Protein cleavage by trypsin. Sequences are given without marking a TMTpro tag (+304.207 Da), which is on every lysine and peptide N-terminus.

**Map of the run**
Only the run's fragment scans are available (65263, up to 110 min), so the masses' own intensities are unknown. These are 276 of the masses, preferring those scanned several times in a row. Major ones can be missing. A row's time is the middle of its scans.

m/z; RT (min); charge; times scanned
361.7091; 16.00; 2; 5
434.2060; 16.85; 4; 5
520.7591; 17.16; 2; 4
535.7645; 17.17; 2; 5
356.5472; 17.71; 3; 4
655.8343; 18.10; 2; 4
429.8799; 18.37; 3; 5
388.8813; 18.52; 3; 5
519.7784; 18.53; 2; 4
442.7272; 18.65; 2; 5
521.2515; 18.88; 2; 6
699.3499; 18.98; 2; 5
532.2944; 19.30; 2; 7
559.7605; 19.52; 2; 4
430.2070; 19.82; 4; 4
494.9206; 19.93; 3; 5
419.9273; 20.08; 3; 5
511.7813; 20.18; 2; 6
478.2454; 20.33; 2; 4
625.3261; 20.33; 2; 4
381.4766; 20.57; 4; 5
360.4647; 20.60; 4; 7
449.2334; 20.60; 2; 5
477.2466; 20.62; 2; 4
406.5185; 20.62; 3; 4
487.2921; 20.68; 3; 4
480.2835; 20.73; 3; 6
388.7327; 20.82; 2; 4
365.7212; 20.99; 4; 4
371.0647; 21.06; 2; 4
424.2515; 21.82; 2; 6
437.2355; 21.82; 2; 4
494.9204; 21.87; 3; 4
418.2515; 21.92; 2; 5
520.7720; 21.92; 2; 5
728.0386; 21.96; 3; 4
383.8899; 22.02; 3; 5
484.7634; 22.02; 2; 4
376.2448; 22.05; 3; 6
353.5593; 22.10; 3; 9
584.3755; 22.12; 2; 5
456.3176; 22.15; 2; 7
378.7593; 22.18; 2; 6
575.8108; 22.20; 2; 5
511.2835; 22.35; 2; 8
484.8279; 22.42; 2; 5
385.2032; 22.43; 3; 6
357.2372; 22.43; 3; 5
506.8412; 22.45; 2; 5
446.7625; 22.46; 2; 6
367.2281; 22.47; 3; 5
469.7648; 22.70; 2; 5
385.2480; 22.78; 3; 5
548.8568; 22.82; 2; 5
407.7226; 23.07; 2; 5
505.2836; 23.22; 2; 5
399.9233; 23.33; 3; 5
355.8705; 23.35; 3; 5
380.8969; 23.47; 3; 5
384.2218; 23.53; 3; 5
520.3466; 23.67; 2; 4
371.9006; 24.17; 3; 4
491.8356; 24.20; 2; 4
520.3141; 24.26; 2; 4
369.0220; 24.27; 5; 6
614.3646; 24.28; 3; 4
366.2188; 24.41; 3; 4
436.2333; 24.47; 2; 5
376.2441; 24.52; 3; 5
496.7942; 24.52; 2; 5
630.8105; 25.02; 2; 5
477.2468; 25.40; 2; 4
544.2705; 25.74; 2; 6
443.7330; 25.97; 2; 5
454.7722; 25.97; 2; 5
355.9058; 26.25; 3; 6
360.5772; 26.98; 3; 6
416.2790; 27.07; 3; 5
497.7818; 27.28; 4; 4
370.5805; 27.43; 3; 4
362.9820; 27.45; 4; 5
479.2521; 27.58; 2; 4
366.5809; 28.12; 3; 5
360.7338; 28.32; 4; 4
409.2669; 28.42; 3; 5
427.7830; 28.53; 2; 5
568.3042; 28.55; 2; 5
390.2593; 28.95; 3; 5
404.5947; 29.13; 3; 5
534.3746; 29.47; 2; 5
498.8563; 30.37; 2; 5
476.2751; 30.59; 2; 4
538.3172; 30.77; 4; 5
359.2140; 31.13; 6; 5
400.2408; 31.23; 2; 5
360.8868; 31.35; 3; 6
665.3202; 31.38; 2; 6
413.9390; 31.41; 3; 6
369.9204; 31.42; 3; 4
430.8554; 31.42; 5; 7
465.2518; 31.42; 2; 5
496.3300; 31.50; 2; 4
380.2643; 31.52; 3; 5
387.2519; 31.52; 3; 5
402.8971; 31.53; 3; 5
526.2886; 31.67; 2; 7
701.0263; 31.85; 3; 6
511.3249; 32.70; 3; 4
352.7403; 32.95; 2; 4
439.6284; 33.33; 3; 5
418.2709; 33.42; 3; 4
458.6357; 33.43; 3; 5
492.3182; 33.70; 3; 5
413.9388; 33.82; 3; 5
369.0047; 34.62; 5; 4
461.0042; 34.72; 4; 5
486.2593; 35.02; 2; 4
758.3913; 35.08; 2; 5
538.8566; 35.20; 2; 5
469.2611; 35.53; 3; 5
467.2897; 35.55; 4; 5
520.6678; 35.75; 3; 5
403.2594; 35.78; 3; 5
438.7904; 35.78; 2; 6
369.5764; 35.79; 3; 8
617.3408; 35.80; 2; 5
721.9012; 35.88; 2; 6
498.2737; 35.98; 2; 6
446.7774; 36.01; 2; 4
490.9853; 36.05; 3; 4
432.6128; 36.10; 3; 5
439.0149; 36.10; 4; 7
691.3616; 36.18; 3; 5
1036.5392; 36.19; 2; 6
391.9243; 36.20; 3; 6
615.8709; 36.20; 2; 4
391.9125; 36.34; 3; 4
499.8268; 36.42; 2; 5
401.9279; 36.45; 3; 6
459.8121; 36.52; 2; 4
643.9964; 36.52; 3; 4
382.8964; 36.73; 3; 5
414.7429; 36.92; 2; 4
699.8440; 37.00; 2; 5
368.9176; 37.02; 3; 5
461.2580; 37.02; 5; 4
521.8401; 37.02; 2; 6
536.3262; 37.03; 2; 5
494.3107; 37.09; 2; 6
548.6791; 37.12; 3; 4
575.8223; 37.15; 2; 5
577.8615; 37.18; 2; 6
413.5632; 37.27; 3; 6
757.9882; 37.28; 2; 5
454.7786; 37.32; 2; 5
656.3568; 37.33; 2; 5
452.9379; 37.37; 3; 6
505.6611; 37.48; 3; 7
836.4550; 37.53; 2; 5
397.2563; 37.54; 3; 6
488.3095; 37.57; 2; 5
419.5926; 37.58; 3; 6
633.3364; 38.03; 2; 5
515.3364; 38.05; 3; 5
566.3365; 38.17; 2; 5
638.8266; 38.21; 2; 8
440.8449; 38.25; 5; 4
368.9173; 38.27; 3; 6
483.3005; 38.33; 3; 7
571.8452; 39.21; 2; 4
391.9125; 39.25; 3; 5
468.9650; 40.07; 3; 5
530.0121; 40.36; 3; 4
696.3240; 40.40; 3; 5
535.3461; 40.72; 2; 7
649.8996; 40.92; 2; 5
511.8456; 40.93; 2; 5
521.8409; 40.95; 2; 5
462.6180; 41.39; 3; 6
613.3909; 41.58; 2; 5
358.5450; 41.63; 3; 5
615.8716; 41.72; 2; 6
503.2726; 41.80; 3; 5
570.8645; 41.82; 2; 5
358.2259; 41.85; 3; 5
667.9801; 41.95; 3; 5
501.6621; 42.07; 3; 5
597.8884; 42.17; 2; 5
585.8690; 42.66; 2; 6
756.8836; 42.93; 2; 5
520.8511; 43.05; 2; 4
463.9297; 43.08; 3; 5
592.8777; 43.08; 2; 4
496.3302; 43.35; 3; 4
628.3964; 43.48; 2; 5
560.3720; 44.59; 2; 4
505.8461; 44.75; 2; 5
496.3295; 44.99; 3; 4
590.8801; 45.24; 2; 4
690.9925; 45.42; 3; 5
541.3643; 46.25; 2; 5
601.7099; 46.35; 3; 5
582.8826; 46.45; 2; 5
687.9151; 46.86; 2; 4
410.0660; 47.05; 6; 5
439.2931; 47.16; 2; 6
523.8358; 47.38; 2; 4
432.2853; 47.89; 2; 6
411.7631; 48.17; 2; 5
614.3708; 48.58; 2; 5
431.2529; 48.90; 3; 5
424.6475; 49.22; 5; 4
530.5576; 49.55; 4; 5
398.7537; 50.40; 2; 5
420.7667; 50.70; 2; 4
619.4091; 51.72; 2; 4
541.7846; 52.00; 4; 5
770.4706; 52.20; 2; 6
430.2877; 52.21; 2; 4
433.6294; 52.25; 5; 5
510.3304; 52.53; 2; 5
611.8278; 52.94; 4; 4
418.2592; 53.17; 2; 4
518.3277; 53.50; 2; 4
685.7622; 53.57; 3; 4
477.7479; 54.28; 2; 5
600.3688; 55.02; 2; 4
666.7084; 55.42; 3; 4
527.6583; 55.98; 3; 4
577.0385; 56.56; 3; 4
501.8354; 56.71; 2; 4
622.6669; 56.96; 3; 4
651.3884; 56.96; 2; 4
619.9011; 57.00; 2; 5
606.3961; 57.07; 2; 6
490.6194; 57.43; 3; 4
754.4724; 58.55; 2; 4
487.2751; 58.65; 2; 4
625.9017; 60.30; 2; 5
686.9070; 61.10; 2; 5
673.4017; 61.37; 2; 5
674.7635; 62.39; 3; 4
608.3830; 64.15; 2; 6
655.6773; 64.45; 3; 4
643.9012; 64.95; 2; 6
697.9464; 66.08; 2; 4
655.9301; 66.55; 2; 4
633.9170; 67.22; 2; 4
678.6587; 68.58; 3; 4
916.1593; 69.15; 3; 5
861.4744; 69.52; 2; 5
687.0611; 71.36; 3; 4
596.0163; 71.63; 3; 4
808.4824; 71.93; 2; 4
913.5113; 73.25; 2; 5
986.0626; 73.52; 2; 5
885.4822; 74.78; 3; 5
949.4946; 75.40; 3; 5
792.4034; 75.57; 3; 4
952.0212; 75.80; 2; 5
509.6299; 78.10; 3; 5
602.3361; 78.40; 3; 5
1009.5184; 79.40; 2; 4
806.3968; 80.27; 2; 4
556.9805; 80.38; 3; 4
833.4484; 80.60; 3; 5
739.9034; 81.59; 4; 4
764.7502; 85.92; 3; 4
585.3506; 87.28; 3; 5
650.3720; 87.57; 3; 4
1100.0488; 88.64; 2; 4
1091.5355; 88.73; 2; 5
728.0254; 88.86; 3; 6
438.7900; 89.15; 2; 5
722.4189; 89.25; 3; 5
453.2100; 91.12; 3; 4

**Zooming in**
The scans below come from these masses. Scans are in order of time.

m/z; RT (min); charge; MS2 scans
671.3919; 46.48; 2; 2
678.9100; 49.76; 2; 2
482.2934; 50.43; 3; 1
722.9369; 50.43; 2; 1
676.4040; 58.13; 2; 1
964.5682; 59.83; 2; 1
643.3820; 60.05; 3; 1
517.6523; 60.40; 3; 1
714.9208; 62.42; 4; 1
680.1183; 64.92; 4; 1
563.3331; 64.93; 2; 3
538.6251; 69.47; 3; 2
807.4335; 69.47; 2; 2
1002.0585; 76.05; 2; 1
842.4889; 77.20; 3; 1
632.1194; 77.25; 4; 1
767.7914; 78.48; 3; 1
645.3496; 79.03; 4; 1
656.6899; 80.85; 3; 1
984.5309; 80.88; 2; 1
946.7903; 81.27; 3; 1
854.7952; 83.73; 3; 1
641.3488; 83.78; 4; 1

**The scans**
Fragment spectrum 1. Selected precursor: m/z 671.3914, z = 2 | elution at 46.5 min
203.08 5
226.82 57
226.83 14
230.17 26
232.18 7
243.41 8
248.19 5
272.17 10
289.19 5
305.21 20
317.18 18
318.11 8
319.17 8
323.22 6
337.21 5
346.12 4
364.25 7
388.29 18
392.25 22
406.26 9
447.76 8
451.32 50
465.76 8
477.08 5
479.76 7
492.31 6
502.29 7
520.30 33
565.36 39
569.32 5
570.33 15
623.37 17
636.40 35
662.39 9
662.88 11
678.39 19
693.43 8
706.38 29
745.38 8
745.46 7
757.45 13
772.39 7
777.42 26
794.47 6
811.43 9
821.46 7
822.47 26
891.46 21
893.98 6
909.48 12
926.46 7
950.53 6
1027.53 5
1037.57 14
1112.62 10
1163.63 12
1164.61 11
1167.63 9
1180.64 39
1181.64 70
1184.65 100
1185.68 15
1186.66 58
Assignment: unidentified

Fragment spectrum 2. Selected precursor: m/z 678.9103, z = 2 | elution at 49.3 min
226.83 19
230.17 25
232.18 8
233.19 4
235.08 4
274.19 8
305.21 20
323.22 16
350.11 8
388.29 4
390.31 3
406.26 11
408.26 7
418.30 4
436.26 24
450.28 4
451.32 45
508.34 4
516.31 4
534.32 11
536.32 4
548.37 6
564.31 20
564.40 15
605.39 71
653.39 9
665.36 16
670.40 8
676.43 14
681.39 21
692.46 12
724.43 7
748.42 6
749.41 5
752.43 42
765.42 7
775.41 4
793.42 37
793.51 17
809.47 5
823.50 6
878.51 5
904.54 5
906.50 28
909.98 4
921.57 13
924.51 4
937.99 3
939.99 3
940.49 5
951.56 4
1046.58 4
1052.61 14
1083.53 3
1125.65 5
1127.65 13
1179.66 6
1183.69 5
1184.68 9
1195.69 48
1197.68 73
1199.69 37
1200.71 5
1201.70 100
Assignment: TQFAPGK
Confidence: confident, 99%
Other possibilities: none
Peak annotations: 305.21: tag ion, 406.26: b1, 451.32: y1, 508.34: y2, 516.31: b2-H2O, 534.32: b2, 605.39: y3, 653.39: a3, 670.40: prec-NH3++, 676.43: y4, 681.39: b3, 724.43: a4, 752.43: b4, 823.50: y5, 878.51: a6, 906.50: b6, 951.56: y6

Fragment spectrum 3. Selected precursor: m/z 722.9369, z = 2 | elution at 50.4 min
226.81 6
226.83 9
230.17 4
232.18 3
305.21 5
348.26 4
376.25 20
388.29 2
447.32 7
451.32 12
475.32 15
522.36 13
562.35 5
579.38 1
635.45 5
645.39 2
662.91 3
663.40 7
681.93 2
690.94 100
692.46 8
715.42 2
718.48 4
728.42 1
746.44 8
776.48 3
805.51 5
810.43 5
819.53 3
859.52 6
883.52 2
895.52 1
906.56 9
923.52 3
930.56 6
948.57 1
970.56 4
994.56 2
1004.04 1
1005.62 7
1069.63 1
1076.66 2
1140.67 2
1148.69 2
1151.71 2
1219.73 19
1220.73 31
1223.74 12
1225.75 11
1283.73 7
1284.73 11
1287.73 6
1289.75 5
Assignment: AVSTM(+15.99)IAK
Confidence: confident, 99%
Other possibilities: none
Peak annotations: 305.21: tag ion, 348.26: a1, 376.25: b1, 447.32: a2, 451.32: y1, 475.32: b2, 522.36: y2, 562.35: b3, 635.45: y3, 645.39: b4-H2O, 663.40: b4, 690.94: prec-CH4SO++, 718.48: y4-CH4SO, 746.44: b5-CH4SO, 810.43: b5, 819.53: y5-CH4SO, 859.52: b6-CH4SO, 883.52: y5, 895.52: a6, 906.56: y6-CH4SO, 923.52: b6, 930.56: b7-CH4SO, 970.56: y6, 994.56: b7, 1005.62: y7-CH4SO, 1069.63: y7

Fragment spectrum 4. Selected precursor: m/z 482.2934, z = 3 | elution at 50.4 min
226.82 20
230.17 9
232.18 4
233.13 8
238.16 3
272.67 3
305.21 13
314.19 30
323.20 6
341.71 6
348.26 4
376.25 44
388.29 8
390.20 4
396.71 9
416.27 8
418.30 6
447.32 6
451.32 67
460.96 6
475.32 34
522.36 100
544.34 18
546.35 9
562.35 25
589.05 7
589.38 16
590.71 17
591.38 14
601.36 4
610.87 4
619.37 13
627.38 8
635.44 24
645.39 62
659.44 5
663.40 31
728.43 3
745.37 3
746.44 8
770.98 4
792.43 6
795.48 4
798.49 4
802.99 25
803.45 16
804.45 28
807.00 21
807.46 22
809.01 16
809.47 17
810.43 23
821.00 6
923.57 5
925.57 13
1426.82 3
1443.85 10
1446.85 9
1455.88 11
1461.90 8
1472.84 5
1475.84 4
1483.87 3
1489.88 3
The same neutral mass as scan 3, in a different charge state and at about the same time. Shared peaks include scan 3's b1, b2, b3, b4, b5, y1, y2 and y3.
Assignment: AVSTM(+15.99)IAK
Confidence: confident, 99%
Other possibilities: none
Peak annotations: 305.21: tag ion, 348.26: a1, 376.25: b1, 447.32: a2, 451.32: y1, 460.96: prec-CH4SO+++, 475.32: b2, 522.36: y2, 544.34: b3-H2O, 562.35: b3, 635.44: y3, 645.39: b4-H2O, 663.40: b4, 746.44: b5-CH4SO, 792.43: b5-H2O, 810.43: b5

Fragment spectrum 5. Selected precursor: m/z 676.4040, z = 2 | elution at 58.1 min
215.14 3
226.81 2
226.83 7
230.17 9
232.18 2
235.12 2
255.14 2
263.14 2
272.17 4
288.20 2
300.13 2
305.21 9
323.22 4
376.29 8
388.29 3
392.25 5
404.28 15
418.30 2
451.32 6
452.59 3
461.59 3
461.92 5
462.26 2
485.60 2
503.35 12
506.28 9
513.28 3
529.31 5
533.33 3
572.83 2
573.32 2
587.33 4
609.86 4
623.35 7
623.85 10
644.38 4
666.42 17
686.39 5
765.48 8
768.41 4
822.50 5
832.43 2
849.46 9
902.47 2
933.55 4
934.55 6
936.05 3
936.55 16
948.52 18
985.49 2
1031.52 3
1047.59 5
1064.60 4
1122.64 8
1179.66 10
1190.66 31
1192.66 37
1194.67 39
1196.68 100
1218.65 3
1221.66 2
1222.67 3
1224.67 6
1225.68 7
Assignment: VVYVGNQLR
Confidence: confident, 99%
Other possibilities: none
Peak annotations: 288.20: y2, 300.13: GNQ internal, 305.21: tag ion, 376.29: a1, 404.28: b1, 503.35: b2, 513.28: y4-NH3, 587.33: y5, 666.42: b3, 686.39: y6, 765.48: b4, 822.50: b5, 832.43: y7-NH3, 849.46: y7, 936.55: b6, 948.52: y8, 1047.59: b7-NH3, 1064.60: b7

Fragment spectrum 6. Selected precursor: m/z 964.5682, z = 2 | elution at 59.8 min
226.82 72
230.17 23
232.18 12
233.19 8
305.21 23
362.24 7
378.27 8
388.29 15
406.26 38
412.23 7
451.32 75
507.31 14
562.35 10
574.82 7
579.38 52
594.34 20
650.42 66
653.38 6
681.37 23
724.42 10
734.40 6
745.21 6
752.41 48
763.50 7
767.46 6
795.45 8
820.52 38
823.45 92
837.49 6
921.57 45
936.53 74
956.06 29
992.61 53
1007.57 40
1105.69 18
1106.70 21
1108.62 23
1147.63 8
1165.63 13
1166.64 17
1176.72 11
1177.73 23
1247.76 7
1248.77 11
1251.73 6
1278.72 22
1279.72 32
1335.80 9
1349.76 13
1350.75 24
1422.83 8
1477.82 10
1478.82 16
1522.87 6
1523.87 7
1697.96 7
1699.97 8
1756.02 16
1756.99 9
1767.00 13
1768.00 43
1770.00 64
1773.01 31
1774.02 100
Assignment: TTSSAAIATGLAQK
Confidence: confident, 99%
Other possibilities: none
Peak annotations: 305.21: tag ion, 378.27: a1, 406.26: b1, 451.32: y1, 507.31: b2, 562.35: y2-NH3, 579.38: y2, 594.34: b3, 650.42: y3, 653.38: a4, 681.37: b4, 724.42: a5, 734.40: b5-H2O, 752.41: b5, 763.50: y4, 795.45: a6, 820.52: y5, 823.45: b6, 921.57: y6, 936.53: b7, 956.06: prec-NH3++, 992.61: y7, 1007.57: b8, 1105.69: y8, 1106.70: y8 M+1, 1108.62: b9, 1147.63: b10-H2O, 1165.63: b10, 1166.64: b10 M+1, 1176.72: y9, 1247.76: y10, 1278.72: b11, 1279.72: b11 M+1, 1349.76: b12, 1477.82: b13, 1478.82: b13 M+1, 1522.87: y13, 1523.87: y13 M+1

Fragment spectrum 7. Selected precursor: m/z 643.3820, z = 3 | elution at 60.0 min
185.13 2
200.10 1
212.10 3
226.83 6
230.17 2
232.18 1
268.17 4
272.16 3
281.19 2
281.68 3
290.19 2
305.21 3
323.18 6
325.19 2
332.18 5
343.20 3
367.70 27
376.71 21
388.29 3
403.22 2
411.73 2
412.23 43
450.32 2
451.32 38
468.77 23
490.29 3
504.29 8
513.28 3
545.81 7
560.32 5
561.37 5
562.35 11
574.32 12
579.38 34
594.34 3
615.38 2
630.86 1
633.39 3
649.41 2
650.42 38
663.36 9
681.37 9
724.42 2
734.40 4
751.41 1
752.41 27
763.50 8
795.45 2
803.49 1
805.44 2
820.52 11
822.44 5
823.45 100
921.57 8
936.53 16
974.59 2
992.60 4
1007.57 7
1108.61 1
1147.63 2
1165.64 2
The same neutral mass as scan 6, in a different charge state and at about the same time. Shared peaks include that scan's b10, y1, y2, y3, y4, y5, y6 and y7.
Assignment: TTSSAAIATGLAQK
Confidence: confident, 99%
Other possibilities: none
Peak annotations: 185.13: AI internal, 200.10: AQ internal, 272.16: TGL internal, 281.68: y2-NH3++, 290.19: y2++, 305.21: tag ion, 343.20: SAAI internal, 451.32: y1, 561.37: y2-H2O, 562.35: y2-NH3, 579.38: y2, 594.34: b3, 615.38: y10-H2O++, 633.39: y3-NH3, 650.42: y3, 663.36: b4-H2O, 681.37: b4, 724.42: a5, 734.40: b5-H2O, 752.41: b5, 763.50: y4, 795.45: a6, 803.49: y5-NH3, 805.44: b6-H2O, 820.52: y5, 823.45: b6, 921.57: y6, 936.53: b7, 974.59: y7-H2O, 992.60: y7, 1007.57: b8, 1108.61: b9, 1147.63: b10-H2O, 1165.64: b10

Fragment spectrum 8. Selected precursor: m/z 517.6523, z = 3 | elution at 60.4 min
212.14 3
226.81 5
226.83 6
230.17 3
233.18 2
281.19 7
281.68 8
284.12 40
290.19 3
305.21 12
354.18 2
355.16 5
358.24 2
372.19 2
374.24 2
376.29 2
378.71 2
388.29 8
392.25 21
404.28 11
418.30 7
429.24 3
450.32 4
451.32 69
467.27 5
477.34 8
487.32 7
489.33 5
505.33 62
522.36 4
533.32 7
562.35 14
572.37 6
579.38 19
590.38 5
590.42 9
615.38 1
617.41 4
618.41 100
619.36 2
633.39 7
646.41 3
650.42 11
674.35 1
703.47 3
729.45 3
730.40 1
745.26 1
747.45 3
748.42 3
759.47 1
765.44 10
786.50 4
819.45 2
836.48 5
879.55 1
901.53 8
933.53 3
Assignment: SLLPADAQK
Confidence: confident, 99%
Other possibilities: none
Peak annotations: 281.68: y2-NH3++, 284.12: PAD internal, 290.19: y2++, 305.21: tag ion, 355.16: PADA internal, 392.25: b1, 451.32: y1, 467.27: y6++, 477.34: a2, 487.32: b2-H2O, 505.33: b2, 562.35: y2-NH3, 579.38: y2, 590.42: a3, 618.41: b3, 633.39: y3-NH3, 650.42: y3, 748.42: y4-NH3, 765.44: y4, 786.50: b5, 819.45: y5-NH3, 836.48: y5, 901.53: b6, 933.53: y6

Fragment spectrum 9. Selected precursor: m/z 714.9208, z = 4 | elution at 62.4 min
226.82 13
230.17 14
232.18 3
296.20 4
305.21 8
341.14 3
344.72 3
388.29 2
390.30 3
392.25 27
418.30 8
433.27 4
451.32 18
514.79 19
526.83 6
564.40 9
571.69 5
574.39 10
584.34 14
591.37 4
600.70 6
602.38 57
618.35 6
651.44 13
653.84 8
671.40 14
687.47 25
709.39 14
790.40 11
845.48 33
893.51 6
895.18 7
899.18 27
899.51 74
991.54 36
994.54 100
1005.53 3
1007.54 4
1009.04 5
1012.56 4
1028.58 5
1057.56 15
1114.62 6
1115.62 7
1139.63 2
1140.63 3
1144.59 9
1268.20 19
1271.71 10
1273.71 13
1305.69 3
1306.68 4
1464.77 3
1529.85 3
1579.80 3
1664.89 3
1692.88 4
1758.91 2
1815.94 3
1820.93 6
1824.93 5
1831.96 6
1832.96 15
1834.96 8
Assignment: ISKDDLKSPDQVTQTLR
Confidence: probable, 90%
Other possibilities: none
Peak annotations: 305.21: tag ion, 390.30: a1, 418.30: b1, 526.83: b4++, 571.69: b7+++, 584.34: b5++, 600.70: b8+++, 618.35: y5, 671.40: b10+++, 845.48: y7, 1057.56: y9, 1144.59: y10
Looks chimeric with: QVRPGADYNWSLK/3 at m/z 714.74, with 451.32: y1, 564.40: y2, 651.44: y3, 1028.58: b7, 1114.62: y6, 1305.69: b9

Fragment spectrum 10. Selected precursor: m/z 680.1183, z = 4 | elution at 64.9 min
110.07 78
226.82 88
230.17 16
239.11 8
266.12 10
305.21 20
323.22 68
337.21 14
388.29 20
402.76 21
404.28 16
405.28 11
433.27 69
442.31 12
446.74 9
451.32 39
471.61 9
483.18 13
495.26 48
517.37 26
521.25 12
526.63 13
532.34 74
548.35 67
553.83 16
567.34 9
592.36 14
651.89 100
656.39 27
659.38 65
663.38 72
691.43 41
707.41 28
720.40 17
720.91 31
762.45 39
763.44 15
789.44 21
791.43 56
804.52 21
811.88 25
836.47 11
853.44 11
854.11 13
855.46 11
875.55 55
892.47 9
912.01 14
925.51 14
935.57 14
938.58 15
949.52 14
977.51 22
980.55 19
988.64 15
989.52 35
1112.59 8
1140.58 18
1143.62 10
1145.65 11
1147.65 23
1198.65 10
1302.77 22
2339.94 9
Assignment: QWTAWYHETDPDKK
Confidence: confident, 99%
Other possibilities: none
Peak annotations: 110.07: imm(H), 305.21: tag ion, 405.28: a1, 433.27: b1, 442.31: y2++, 451.32: y1, 483.18: HETD internal, 526.63: y8+++, 548.35: y4++, 656.39: y6++, 720.40: b3, 720.91: y7++, 763.44: a4, 789.44: y8++, 791.43: b4, 811.88: b10++, 949.52: a5, 977.51: b5, 1112.59: a6, 1140.58: b6

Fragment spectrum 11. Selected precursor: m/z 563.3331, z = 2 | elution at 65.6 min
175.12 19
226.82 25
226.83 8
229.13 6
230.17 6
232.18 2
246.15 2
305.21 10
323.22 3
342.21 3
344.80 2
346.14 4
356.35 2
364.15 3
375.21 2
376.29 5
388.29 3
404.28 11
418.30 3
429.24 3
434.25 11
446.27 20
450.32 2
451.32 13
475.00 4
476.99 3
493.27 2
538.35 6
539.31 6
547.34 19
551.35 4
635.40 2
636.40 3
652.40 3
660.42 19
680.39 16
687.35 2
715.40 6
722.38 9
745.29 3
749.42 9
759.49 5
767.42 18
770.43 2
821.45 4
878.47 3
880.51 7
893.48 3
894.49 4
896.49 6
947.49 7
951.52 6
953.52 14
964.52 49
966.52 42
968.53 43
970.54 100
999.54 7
Assignment: VFESLAR
Confidence: confident, 99%
Other possibilities: none
Peak annotations: 175.12: y1, 229.13: y2-NH3, 246.15: y2, 305.21: tag ion, 342.21: y3-NH3, 346.14: FES-H2O internal, 364.15: FES internal, 376.29: a1, 404.28: b1, 429.24: y4-NH3, 446.27: y4, 551.35: b2, 652.40: a3, 680.39: b3, 722.38: y6, 749.42: b4-H2O, 767.42: b4, 880.51: b5

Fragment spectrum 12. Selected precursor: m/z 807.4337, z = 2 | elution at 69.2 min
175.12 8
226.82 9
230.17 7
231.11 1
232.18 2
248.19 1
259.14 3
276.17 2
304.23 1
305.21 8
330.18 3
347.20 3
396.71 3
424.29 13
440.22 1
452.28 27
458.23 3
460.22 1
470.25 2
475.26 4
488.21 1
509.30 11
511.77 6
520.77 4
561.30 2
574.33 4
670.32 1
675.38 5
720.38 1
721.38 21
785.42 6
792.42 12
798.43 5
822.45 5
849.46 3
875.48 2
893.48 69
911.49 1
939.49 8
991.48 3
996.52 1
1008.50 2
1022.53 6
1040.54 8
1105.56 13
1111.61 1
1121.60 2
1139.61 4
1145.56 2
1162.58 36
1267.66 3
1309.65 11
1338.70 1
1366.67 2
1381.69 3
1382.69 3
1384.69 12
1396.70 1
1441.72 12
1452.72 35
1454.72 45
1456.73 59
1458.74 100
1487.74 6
Assignment: FGPDAFTVQATR
Confidence: confident, 99%
Other possibilities: none
Peak annotations: 175.12: y1, 259.14: y2-NH3, 276.17: y2, 305.21: tag ion, 330.18: y3-NH3, 347.20: y3, 424.29: a1, 452.28: b1, 458.23: y4-NH3, 475.26: y4, 509.30: b2, 574.33: y5, 675.38: y6, 721.38: b4, 792.42: b5, 798.43: prec-H2O++, 822.45: y7, 875.48: y8-H2O, 893.48: y8, 911.49: a6, 939.49: b6, 991.48: y9-NH3, 1008.50: y9, 1022.53: b7-H2O, 1040.54: b7, 1105.56: y10, 1111.61: a8, 1121.60: b8-H2O, 1139.61: b8, 1145.56: y11-NH3, 1162.58: y11, 1267.66: b9, 1338.70: b10

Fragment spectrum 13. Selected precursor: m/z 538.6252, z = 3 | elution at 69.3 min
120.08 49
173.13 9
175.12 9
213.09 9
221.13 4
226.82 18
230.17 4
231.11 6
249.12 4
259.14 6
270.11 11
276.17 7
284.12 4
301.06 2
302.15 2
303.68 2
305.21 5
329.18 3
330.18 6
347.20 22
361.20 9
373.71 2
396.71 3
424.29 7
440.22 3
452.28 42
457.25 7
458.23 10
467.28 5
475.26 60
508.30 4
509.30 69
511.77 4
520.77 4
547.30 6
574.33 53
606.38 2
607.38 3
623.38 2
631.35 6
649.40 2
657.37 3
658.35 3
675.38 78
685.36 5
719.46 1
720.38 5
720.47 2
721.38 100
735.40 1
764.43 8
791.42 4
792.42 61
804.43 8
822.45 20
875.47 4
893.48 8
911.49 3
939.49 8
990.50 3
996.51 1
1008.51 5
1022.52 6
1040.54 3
The same neutral mass as scan 12, at another charge and at about the same time. The peaks in common include that scan's y2, y3, y4, y5, y6, y7, y8 and y9.
Assignment: FGPDAFTVQATR
Confidence: confident, 99%
Other possibilities: none
Peak annotations: 120.08: imm(F), 175.12: y1, 213.09: PD internal, 221.13: FT-CO internal, 231.11: FT-H2O internal, 249.12: FT internal, 259.14: y2-NH3, 270.11: GPD internal, 276.17: y2, 284.12: PDA internal, 305.21: tag ion, 329.18: TVQ internal, 330.18: y3-NH3, 347.20: y3, 424.29: a1, 452.28: b1, 457.25: y4-H2O, 458.23: y4-NH3, 475.26: y4, 509.30: b2, 574.33: y5, 657.37: y6-H2O, 658.35: y6-NH3, 675.38: y6, 721.38: b4, 764.43: a5, 792.42: b5, 804.43: y7-H2O, 822.45: y7, 875.47: y8-H2O, 893.48: y8, 911.49: a6, 939.49: b6, 990.50: y9-H2O, 1008.51: y9, 1022.52: b7-H2O, 1040.54: b7

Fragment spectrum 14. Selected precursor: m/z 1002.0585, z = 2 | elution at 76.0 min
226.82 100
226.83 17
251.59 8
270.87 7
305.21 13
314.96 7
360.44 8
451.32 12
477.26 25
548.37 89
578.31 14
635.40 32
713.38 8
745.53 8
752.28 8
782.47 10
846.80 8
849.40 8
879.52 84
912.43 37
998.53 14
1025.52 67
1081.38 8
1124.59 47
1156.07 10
Assignment: GDTYGNLVPFSPK
Confidence: confident, 99%
Other possibilities: none
Peak annotations: 305.21: tag ion, 451.32: y1, 477.26: b2, 548.37: y2, 578.31: b3, 635.40: y3, 782.47: y4, 879.52: y5, 912.43: b6, 1025.52: b7, 1124.59: b8

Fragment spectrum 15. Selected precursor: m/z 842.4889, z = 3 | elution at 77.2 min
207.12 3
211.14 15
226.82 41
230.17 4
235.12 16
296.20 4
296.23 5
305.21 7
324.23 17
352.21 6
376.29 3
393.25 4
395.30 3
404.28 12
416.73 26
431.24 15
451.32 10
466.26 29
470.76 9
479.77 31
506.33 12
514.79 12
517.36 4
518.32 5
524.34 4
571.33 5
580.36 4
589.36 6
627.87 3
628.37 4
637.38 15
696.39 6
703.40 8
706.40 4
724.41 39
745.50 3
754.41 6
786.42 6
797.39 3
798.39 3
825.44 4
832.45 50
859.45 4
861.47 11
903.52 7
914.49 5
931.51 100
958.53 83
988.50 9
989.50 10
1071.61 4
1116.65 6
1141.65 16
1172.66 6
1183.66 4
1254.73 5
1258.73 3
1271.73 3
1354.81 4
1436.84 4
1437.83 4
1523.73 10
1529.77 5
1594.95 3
Assignment: VNANEVPLIVTIPHSGEK
Confidence: confident, 99%
Other possibilities: none
Peak annotations: 207.12: PH-CO internal, 211.14: PL internal, 235.12: PH internal, 305.21: tag ion, 324.23: PLI internal, 376.29: a1, 404.28: b1, 431.24: y5++, 451.32: y1, 470.76: y6-H2O++, 479.77: y6++, 518.32: b2, 524.34: PLIVT internal, 580.36: y2, 589.36: b3, 637.38: y3, 703.40: b4, 706.40: y4-H2O, 724.41: y4, 832.45: b5, 861.47: y5, 903.52: y14-NH3++, 914.49: b6-NH3, 931.51: b6, 958.53: y6, 1071.61: y7, 1141.65: b8, 1172.66: y8, 1254.73: b9, 1271.73: y9, 1436.84: b11-H2O, 1437.83: b11-NH3, 1594.95: y12

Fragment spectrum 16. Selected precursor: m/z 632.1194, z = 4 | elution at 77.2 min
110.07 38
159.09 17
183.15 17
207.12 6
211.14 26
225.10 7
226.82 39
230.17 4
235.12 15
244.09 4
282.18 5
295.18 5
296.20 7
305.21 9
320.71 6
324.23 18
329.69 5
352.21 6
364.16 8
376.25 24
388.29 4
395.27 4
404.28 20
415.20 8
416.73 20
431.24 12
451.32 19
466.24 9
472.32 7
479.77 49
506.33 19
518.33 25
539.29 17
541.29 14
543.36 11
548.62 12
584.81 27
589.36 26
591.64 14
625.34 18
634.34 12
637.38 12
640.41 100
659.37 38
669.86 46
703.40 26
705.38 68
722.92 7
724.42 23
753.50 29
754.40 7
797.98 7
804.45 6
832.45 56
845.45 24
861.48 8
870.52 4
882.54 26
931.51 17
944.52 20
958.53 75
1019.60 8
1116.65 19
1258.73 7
The same neutral mass as scan 15, at another charge and at about the same time. Recurring here: scan 15's b6, y1, y3, y4, y5, y5++, y6 and y6++.
Assignment: VNANEVPLIVTIPHSGEK
Confidence: confident, 99%
Other possibilities: none
Peak annotations: 110.07: imm(H), 305.21: tag ion, 324.23: PLI internal, 404.28: b1, 431.24: y5++, 451.32: y1, 479.77: y6++, 518.33: b2, 589.36: b3, 637.38: y3, 703.40: b4, 724.42: y4, 797.98: y12++, 804.45: a5, 832.45: b5, 861.48: y5, 931.51: b6, 958.53: y6

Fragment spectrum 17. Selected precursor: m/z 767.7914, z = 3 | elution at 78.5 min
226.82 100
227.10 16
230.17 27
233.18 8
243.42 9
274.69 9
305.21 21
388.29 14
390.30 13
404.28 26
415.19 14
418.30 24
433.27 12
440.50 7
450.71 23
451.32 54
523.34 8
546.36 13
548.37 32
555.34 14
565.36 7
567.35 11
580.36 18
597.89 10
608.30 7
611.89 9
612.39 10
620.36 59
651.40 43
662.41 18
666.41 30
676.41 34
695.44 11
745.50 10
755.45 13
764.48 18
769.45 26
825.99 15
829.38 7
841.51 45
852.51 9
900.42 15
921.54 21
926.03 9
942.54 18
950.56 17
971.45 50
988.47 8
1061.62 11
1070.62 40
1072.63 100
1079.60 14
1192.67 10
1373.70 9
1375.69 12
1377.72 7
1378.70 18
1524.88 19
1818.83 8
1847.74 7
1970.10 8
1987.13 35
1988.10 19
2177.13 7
Assignment: LSN(+0.98)GKIEWLAEK
Confidence: confident, 99%
Other possibilities: none
Peak annotations: 305.21: tag ion, 390.30: a1, 418.30: b1, 451.32: y1, 555.34: b5++, 580.36: y2, 611.89: b6++, 612.39: b6++ M+1, 620.36: b3, 651.40: y3, 676.41: b7++, 764.48: y4, 769.45: b8++, 825.99: b9++, 841.51: y9++, 852.51: b10-H2O++, 926.03: b11++, 942.54: y11++, 950.56: y5, 1079.60: y6

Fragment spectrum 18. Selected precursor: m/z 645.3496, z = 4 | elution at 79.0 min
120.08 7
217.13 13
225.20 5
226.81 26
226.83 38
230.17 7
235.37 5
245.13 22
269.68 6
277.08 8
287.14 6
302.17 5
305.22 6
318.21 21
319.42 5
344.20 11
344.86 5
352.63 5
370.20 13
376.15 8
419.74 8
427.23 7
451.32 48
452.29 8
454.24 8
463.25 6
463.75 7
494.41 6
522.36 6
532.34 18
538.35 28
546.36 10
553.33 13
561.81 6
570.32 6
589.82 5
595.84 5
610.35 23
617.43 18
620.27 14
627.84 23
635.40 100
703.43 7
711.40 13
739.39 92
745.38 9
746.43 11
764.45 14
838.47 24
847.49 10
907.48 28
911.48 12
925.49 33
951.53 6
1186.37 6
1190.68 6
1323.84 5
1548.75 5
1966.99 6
Assignment: FTGEVSLTGQPFVM(+15.99)EPSK
Confidence: confident, 99%
Other possibilities: none
Peak annotations: 120.08: imm(F), 217.13: PF-CO internal, 245.13: PF internal, 269.68: y2++, 277.08: M(+15.99)E internal, 287.14: TGQ internal, 302.17: SLT internal, 305.22: tag ion, 318.21: y3++, 344.20: PFV internal, 376.15: VM(+15.99)E internal, 451.32: y1, 452.29: b1, 538.35: y2, 553.33: b2, 570.32: y7-H2O++, 595.84: y8-CH4SO++, 610.35: b3, 620.27: PFVM(+15.99)E internal, 627.84: y8++, 635.40: y3, 711.40: a4, 739.39: b4, 746.43: y4-H2O, 764.45: y4, 838.47: b5, 847.49: y5-CH4SO, 907.48: b6-H2O, 911.48: y5, 925.49: b6, 1190.68: y8-CH4SO

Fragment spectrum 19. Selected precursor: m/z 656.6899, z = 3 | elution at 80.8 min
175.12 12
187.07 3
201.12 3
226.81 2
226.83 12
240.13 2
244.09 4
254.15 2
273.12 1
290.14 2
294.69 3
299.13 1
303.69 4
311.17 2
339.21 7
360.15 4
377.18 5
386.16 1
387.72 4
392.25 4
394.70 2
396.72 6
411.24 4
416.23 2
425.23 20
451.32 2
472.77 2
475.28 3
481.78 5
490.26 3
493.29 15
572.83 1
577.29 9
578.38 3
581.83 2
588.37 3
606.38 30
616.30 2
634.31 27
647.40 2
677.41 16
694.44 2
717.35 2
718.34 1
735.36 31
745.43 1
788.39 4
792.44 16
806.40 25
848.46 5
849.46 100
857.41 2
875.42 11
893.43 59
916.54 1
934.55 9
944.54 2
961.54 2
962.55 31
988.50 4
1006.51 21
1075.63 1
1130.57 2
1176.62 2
Assignment: STLADGLLSATGSLSDR
Confidence: confident, 99%
Other possibilities: none
Peak annotations: 175.12: y1, 187.07: AD internal, 201.12: LS internal, 244.09: ADG internal, 273.12: y2-NH3, 290.14: y2, 360.15: y3-NH3, 377.18: y3, 392.25: b1, 394.70: y8-H2O++, 475.28: b2-H2O, 490.26: y4, 493.29: b2, 577.29: y5, 578.38: a3, 588.37: b3-H2O, 606.38: b3, 616.30: y6-H2O, 634.31: y6, 677.41: b4, 717.35: y7-H2O, 718.34: y7-NH3, 735.36: y7, 788.39: y8-H2O, 792.44: b5, 806.40: y8, 849.46: b6, 875.42: y9-H2O, 893.43: y9, 934.55: a7, 944.54: b7-H2O, 962.55: b7, 988.50: y10-H2O, 1006.51: y10, 1075.63: b8, 1176.62: y12

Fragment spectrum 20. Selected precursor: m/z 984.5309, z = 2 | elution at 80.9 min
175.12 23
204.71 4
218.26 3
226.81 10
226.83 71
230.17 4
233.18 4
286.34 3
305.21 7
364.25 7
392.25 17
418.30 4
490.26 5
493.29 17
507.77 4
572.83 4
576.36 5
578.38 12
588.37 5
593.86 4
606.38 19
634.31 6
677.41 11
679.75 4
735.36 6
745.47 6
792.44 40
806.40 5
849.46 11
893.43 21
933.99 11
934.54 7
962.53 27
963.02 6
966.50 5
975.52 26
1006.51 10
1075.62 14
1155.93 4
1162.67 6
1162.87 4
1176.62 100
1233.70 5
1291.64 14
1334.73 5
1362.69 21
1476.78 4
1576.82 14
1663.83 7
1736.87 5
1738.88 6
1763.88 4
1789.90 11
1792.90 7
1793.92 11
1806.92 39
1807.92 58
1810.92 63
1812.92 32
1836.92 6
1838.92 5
The same neutral mass as scan 19, in a different charge state and at about the same time. Shared peaks include scan 19's y1, y4, y6, y7, y8, y9, y10 and y12.
Assignment: STLADGLLSATGSLSDR
Confidence: confident, 99%
Other possibilities: none
Peak annotations: 175.12: y1, 305.21: tag ion, 364.25: a1, 392.25: b1, 490.26: y4, 493.29: b2, 578.38: a3, 588.37: b3-H2O, 606.38: b3, 634.31: y6, 677.41: b4, 735.36: y7, 792.44: b5, 806.40: y8, 849.46: b6, 893.43: y9, 962.53: b7, 975.52: prec-H2O++, 1006.51: y10, 1075.62: b8, 1162.67: b9, 1176.62: y12, 1233.70: b10, 1291.64: y13, 1334.73: b11, 1362.69: y14, 1576.82: y16, 1793.92: b16

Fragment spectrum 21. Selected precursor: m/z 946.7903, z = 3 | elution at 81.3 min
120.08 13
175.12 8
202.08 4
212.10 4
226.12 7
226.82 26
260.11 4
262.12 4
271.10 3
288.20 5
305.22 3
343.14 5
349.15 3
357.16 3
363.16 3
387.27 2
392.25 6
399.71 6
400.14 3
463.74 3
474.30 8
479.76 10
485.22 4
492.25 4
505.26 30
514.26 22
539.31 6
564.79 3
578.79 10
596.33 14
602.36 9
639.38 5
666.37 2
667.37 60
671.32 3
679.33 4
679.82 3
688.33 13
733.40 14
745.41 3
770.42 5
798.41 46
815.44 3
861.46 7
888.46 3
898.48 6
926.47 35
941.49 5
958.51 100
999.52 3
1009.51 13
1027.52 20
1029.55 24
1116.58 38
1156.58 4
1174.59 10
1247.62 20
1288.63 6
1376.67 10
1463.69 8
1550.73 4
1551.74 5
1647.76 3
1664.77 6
Assignment: SFGAMQTFNSSEMSAPQMQSVLR
Confidence: confident, 99%
Other possibilities: none
Peak annotations: 120.08: imm(F), 175.12: y1, 202.08: NS internal, 226.12: PQ internal, 260.11: MQ internal, 262.12: FN internal, 288.20: y2, 305.22: tag ion, 349.15: FNS internal, 357.16: PQM internal, 363.16: TFN internal, 387.27: y3, 392.25: b1, 474.30: y4, 479.76: y8++, 485.22: PQMQ internal, 539.31: b2, 596.33: b3, 602.36: y5, 639.38: a4, 667.37: b4, 671.32: PQMQSV internal, 733.40: y6, 770.42: a5, 798.41: b5, 861.46: y7, 898.48: a6, 926.47: b6, 941.49: y8-NH3, 958.51: y8, 999.52: a7, 1009.51: b7-H2O, 1027.52: b7, 1029.55: y9, 1116.58: y10, 1156.58: b8-H2O, 1174.59: b8, 1247.62: y11, 1288.63: b9, 1376.67: y12, 1463.69: y13, 1550.73: y14, 1551.74: y14 M+1, 1647.76: y15-NH3, 1664.77: y15

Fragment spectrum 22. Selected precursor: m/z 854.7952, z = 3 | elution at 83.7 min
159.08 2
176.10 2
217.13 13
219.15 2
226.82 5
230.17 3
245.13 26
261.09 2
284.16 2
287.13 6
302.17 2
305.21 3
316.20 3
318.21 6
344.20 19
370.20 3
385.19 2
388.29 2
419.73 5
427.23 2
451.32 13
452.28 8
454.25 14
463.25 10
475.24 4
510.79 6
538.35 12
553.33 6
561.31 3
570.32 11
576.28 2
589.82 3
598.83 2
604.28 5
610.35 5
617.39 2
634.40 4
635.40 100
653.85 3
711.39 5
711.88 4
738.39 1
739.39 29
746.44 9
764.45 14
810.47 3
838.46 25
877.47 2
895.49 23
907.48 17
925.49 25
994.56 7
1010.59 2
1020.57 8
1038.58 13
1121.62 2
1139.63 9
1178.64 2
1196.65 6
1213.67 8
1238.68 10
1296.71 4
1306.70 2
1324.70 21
Against scan 18, this peptide measures about 16.01 Da lighter. The peaks in common include that scan's b4, b5, b6, y1, y2, y3, y3++ and y4. Shifted by that mass: scan 18's y5 to 895.49.
Assignment: FTGEVSLTGQPFVMEPSK
Confidence: confident, 99%
Other possibilities: none
Peak annotations: 159.08: TG internal, 217.13: PF-CO internal, 245.13: PF internal, 261.09: ME internal, 284.16: SLT-H2O internal, 287.13: TGQ internal, 302.17: SLT internal, 305.21: tag ion, 318.21: y3++, 344.20: PFV internal, 451.32: y1, 452.28: b1, 475.24: PFVM internal, 538.35: y2, 553.33: b2, 604.28: PFVME internal, 610.35: b3, 617.39: y3-H2O, 635.40: y3, 739.39: b4, 746.44: y4-H2O, 764.45: y4, 810.47: a5, 838.46: b5, 877.47: y5-H2O, 895.49: y5, 907.48: b6-H2O, 925.49: b6, 994.56: y6, 1010.59: a7, 1020.57: b7-H2O, 1038.58: b7, 1121.62: b8-H2O, 1139.63: b8, 1178.64: b9-H2O, 1196.65: b9, 1238.68: y8, 1296.71: a10, 1306.70: b10-H2O, 1324.70: b10

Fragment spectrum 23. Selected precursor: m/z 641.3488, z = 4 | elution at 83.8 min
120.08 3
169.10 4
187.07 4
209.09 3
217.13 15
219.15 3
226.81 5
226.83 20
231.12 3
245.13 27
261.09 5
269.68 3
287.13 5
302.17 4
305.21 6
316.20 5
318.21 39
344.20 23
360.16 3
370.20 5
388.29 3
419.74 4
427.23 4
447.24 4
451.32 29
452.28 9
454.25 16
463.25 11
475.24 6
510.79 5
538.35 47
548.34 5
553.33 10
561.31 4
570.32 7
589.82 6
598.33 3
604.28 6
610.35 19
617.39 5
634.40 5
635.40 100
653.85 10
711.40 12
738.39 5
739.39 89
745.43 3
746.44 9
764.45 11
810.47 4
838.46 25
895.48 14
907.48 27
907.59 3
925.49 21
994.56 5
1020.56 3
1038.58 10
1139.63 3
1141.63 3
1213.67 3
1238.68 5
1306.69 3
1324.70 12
The same neutral mass as scan 22, at another charge and at about the same time. Recurring here: scan 22's y1, y2, y3, y3++, y4, y5, y6 and y8.
Assignment: FTGEVSLTGQPFVMEPSK
Confidence: confident, 99%
Other possibilities: none
Peak annotations: 120.08: imm(F), 187.07: GE internal, 217.13: PF-CO internal, 231.12: VM internal, 245.13: PF internal, 261.09: ME internal, 269.68: y2++, 287.13: TGQ internal, 302.17: SLT internal, 305.21: tag ion, 318.21: y3++, 344.20: PFV internal, 360.16: VME internal, 451.32: y1, 452.28: b1, 475.24: PFVM internal, 538.35: y2, 553.33: b2, 604.28: PFVME internal, 610.35: b3, 617.39: y3-H2O, 635.40: y3, 711.40: a4, 739.39: b4, 746.44: y4-H2O, 764.45: y4, 810.47: a5, 838.46: b5, 895.48: y5, 907.48: b6-H2O, 925.49: b6, 994.56: y6, 1020.56: b7-H2O, 1038.58: b7, 1139.63: b8, 1141.63: y7, 1238.68: y8, 1306.69: b10-H2O, 1324.70: b10

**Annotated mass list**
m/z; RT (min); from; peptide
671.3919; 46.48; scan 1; not assigned
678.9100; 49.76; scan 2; TQFAPGK
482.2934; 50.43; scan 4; AVSTM(+15.99)IAK
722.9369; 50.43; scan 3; AVSTM(+15.99)IAK
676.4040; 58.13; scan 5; VVYVGNQLR
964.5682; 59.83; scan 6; TTSSAAIATGLAQK
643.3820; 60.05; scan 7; TTSSAAIATGLAQK
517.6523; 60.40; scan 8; SLLPADAQK
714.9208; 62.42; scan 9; ISKDDLKSPDQVTQTLR
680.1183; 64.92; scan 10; QWTAWYHETDPDKK
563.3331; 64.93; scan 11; VFESLAR
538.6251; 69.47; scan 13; FGPDAFTVQATR
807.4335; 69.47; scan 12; FGPDAFTVQATR
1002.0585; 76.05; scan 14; GDTYGNLVPFSPK
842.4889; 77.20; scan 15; VNANEVPLIVTIPHSGEK
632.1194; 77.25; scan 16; VNANEVPLIVTIPHSGEK
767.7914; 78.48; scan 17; LSN(+0.98)GKIEWLAEK
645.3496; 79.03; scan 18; FTGEVSLTGQPFVM(+15.99)EPSK
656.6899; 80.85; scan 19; STLADGLLSATGSLSDR
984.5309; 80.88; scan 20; STLADGLLSATGSLSDR
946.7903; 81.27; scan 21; SFGAMQTFNSSEMSAPQMQSVLR
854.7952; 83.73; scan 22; FTGEVSLTGQPFVMEPSK
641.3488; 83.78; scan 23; FTGEVSLTGQPFVMEPSK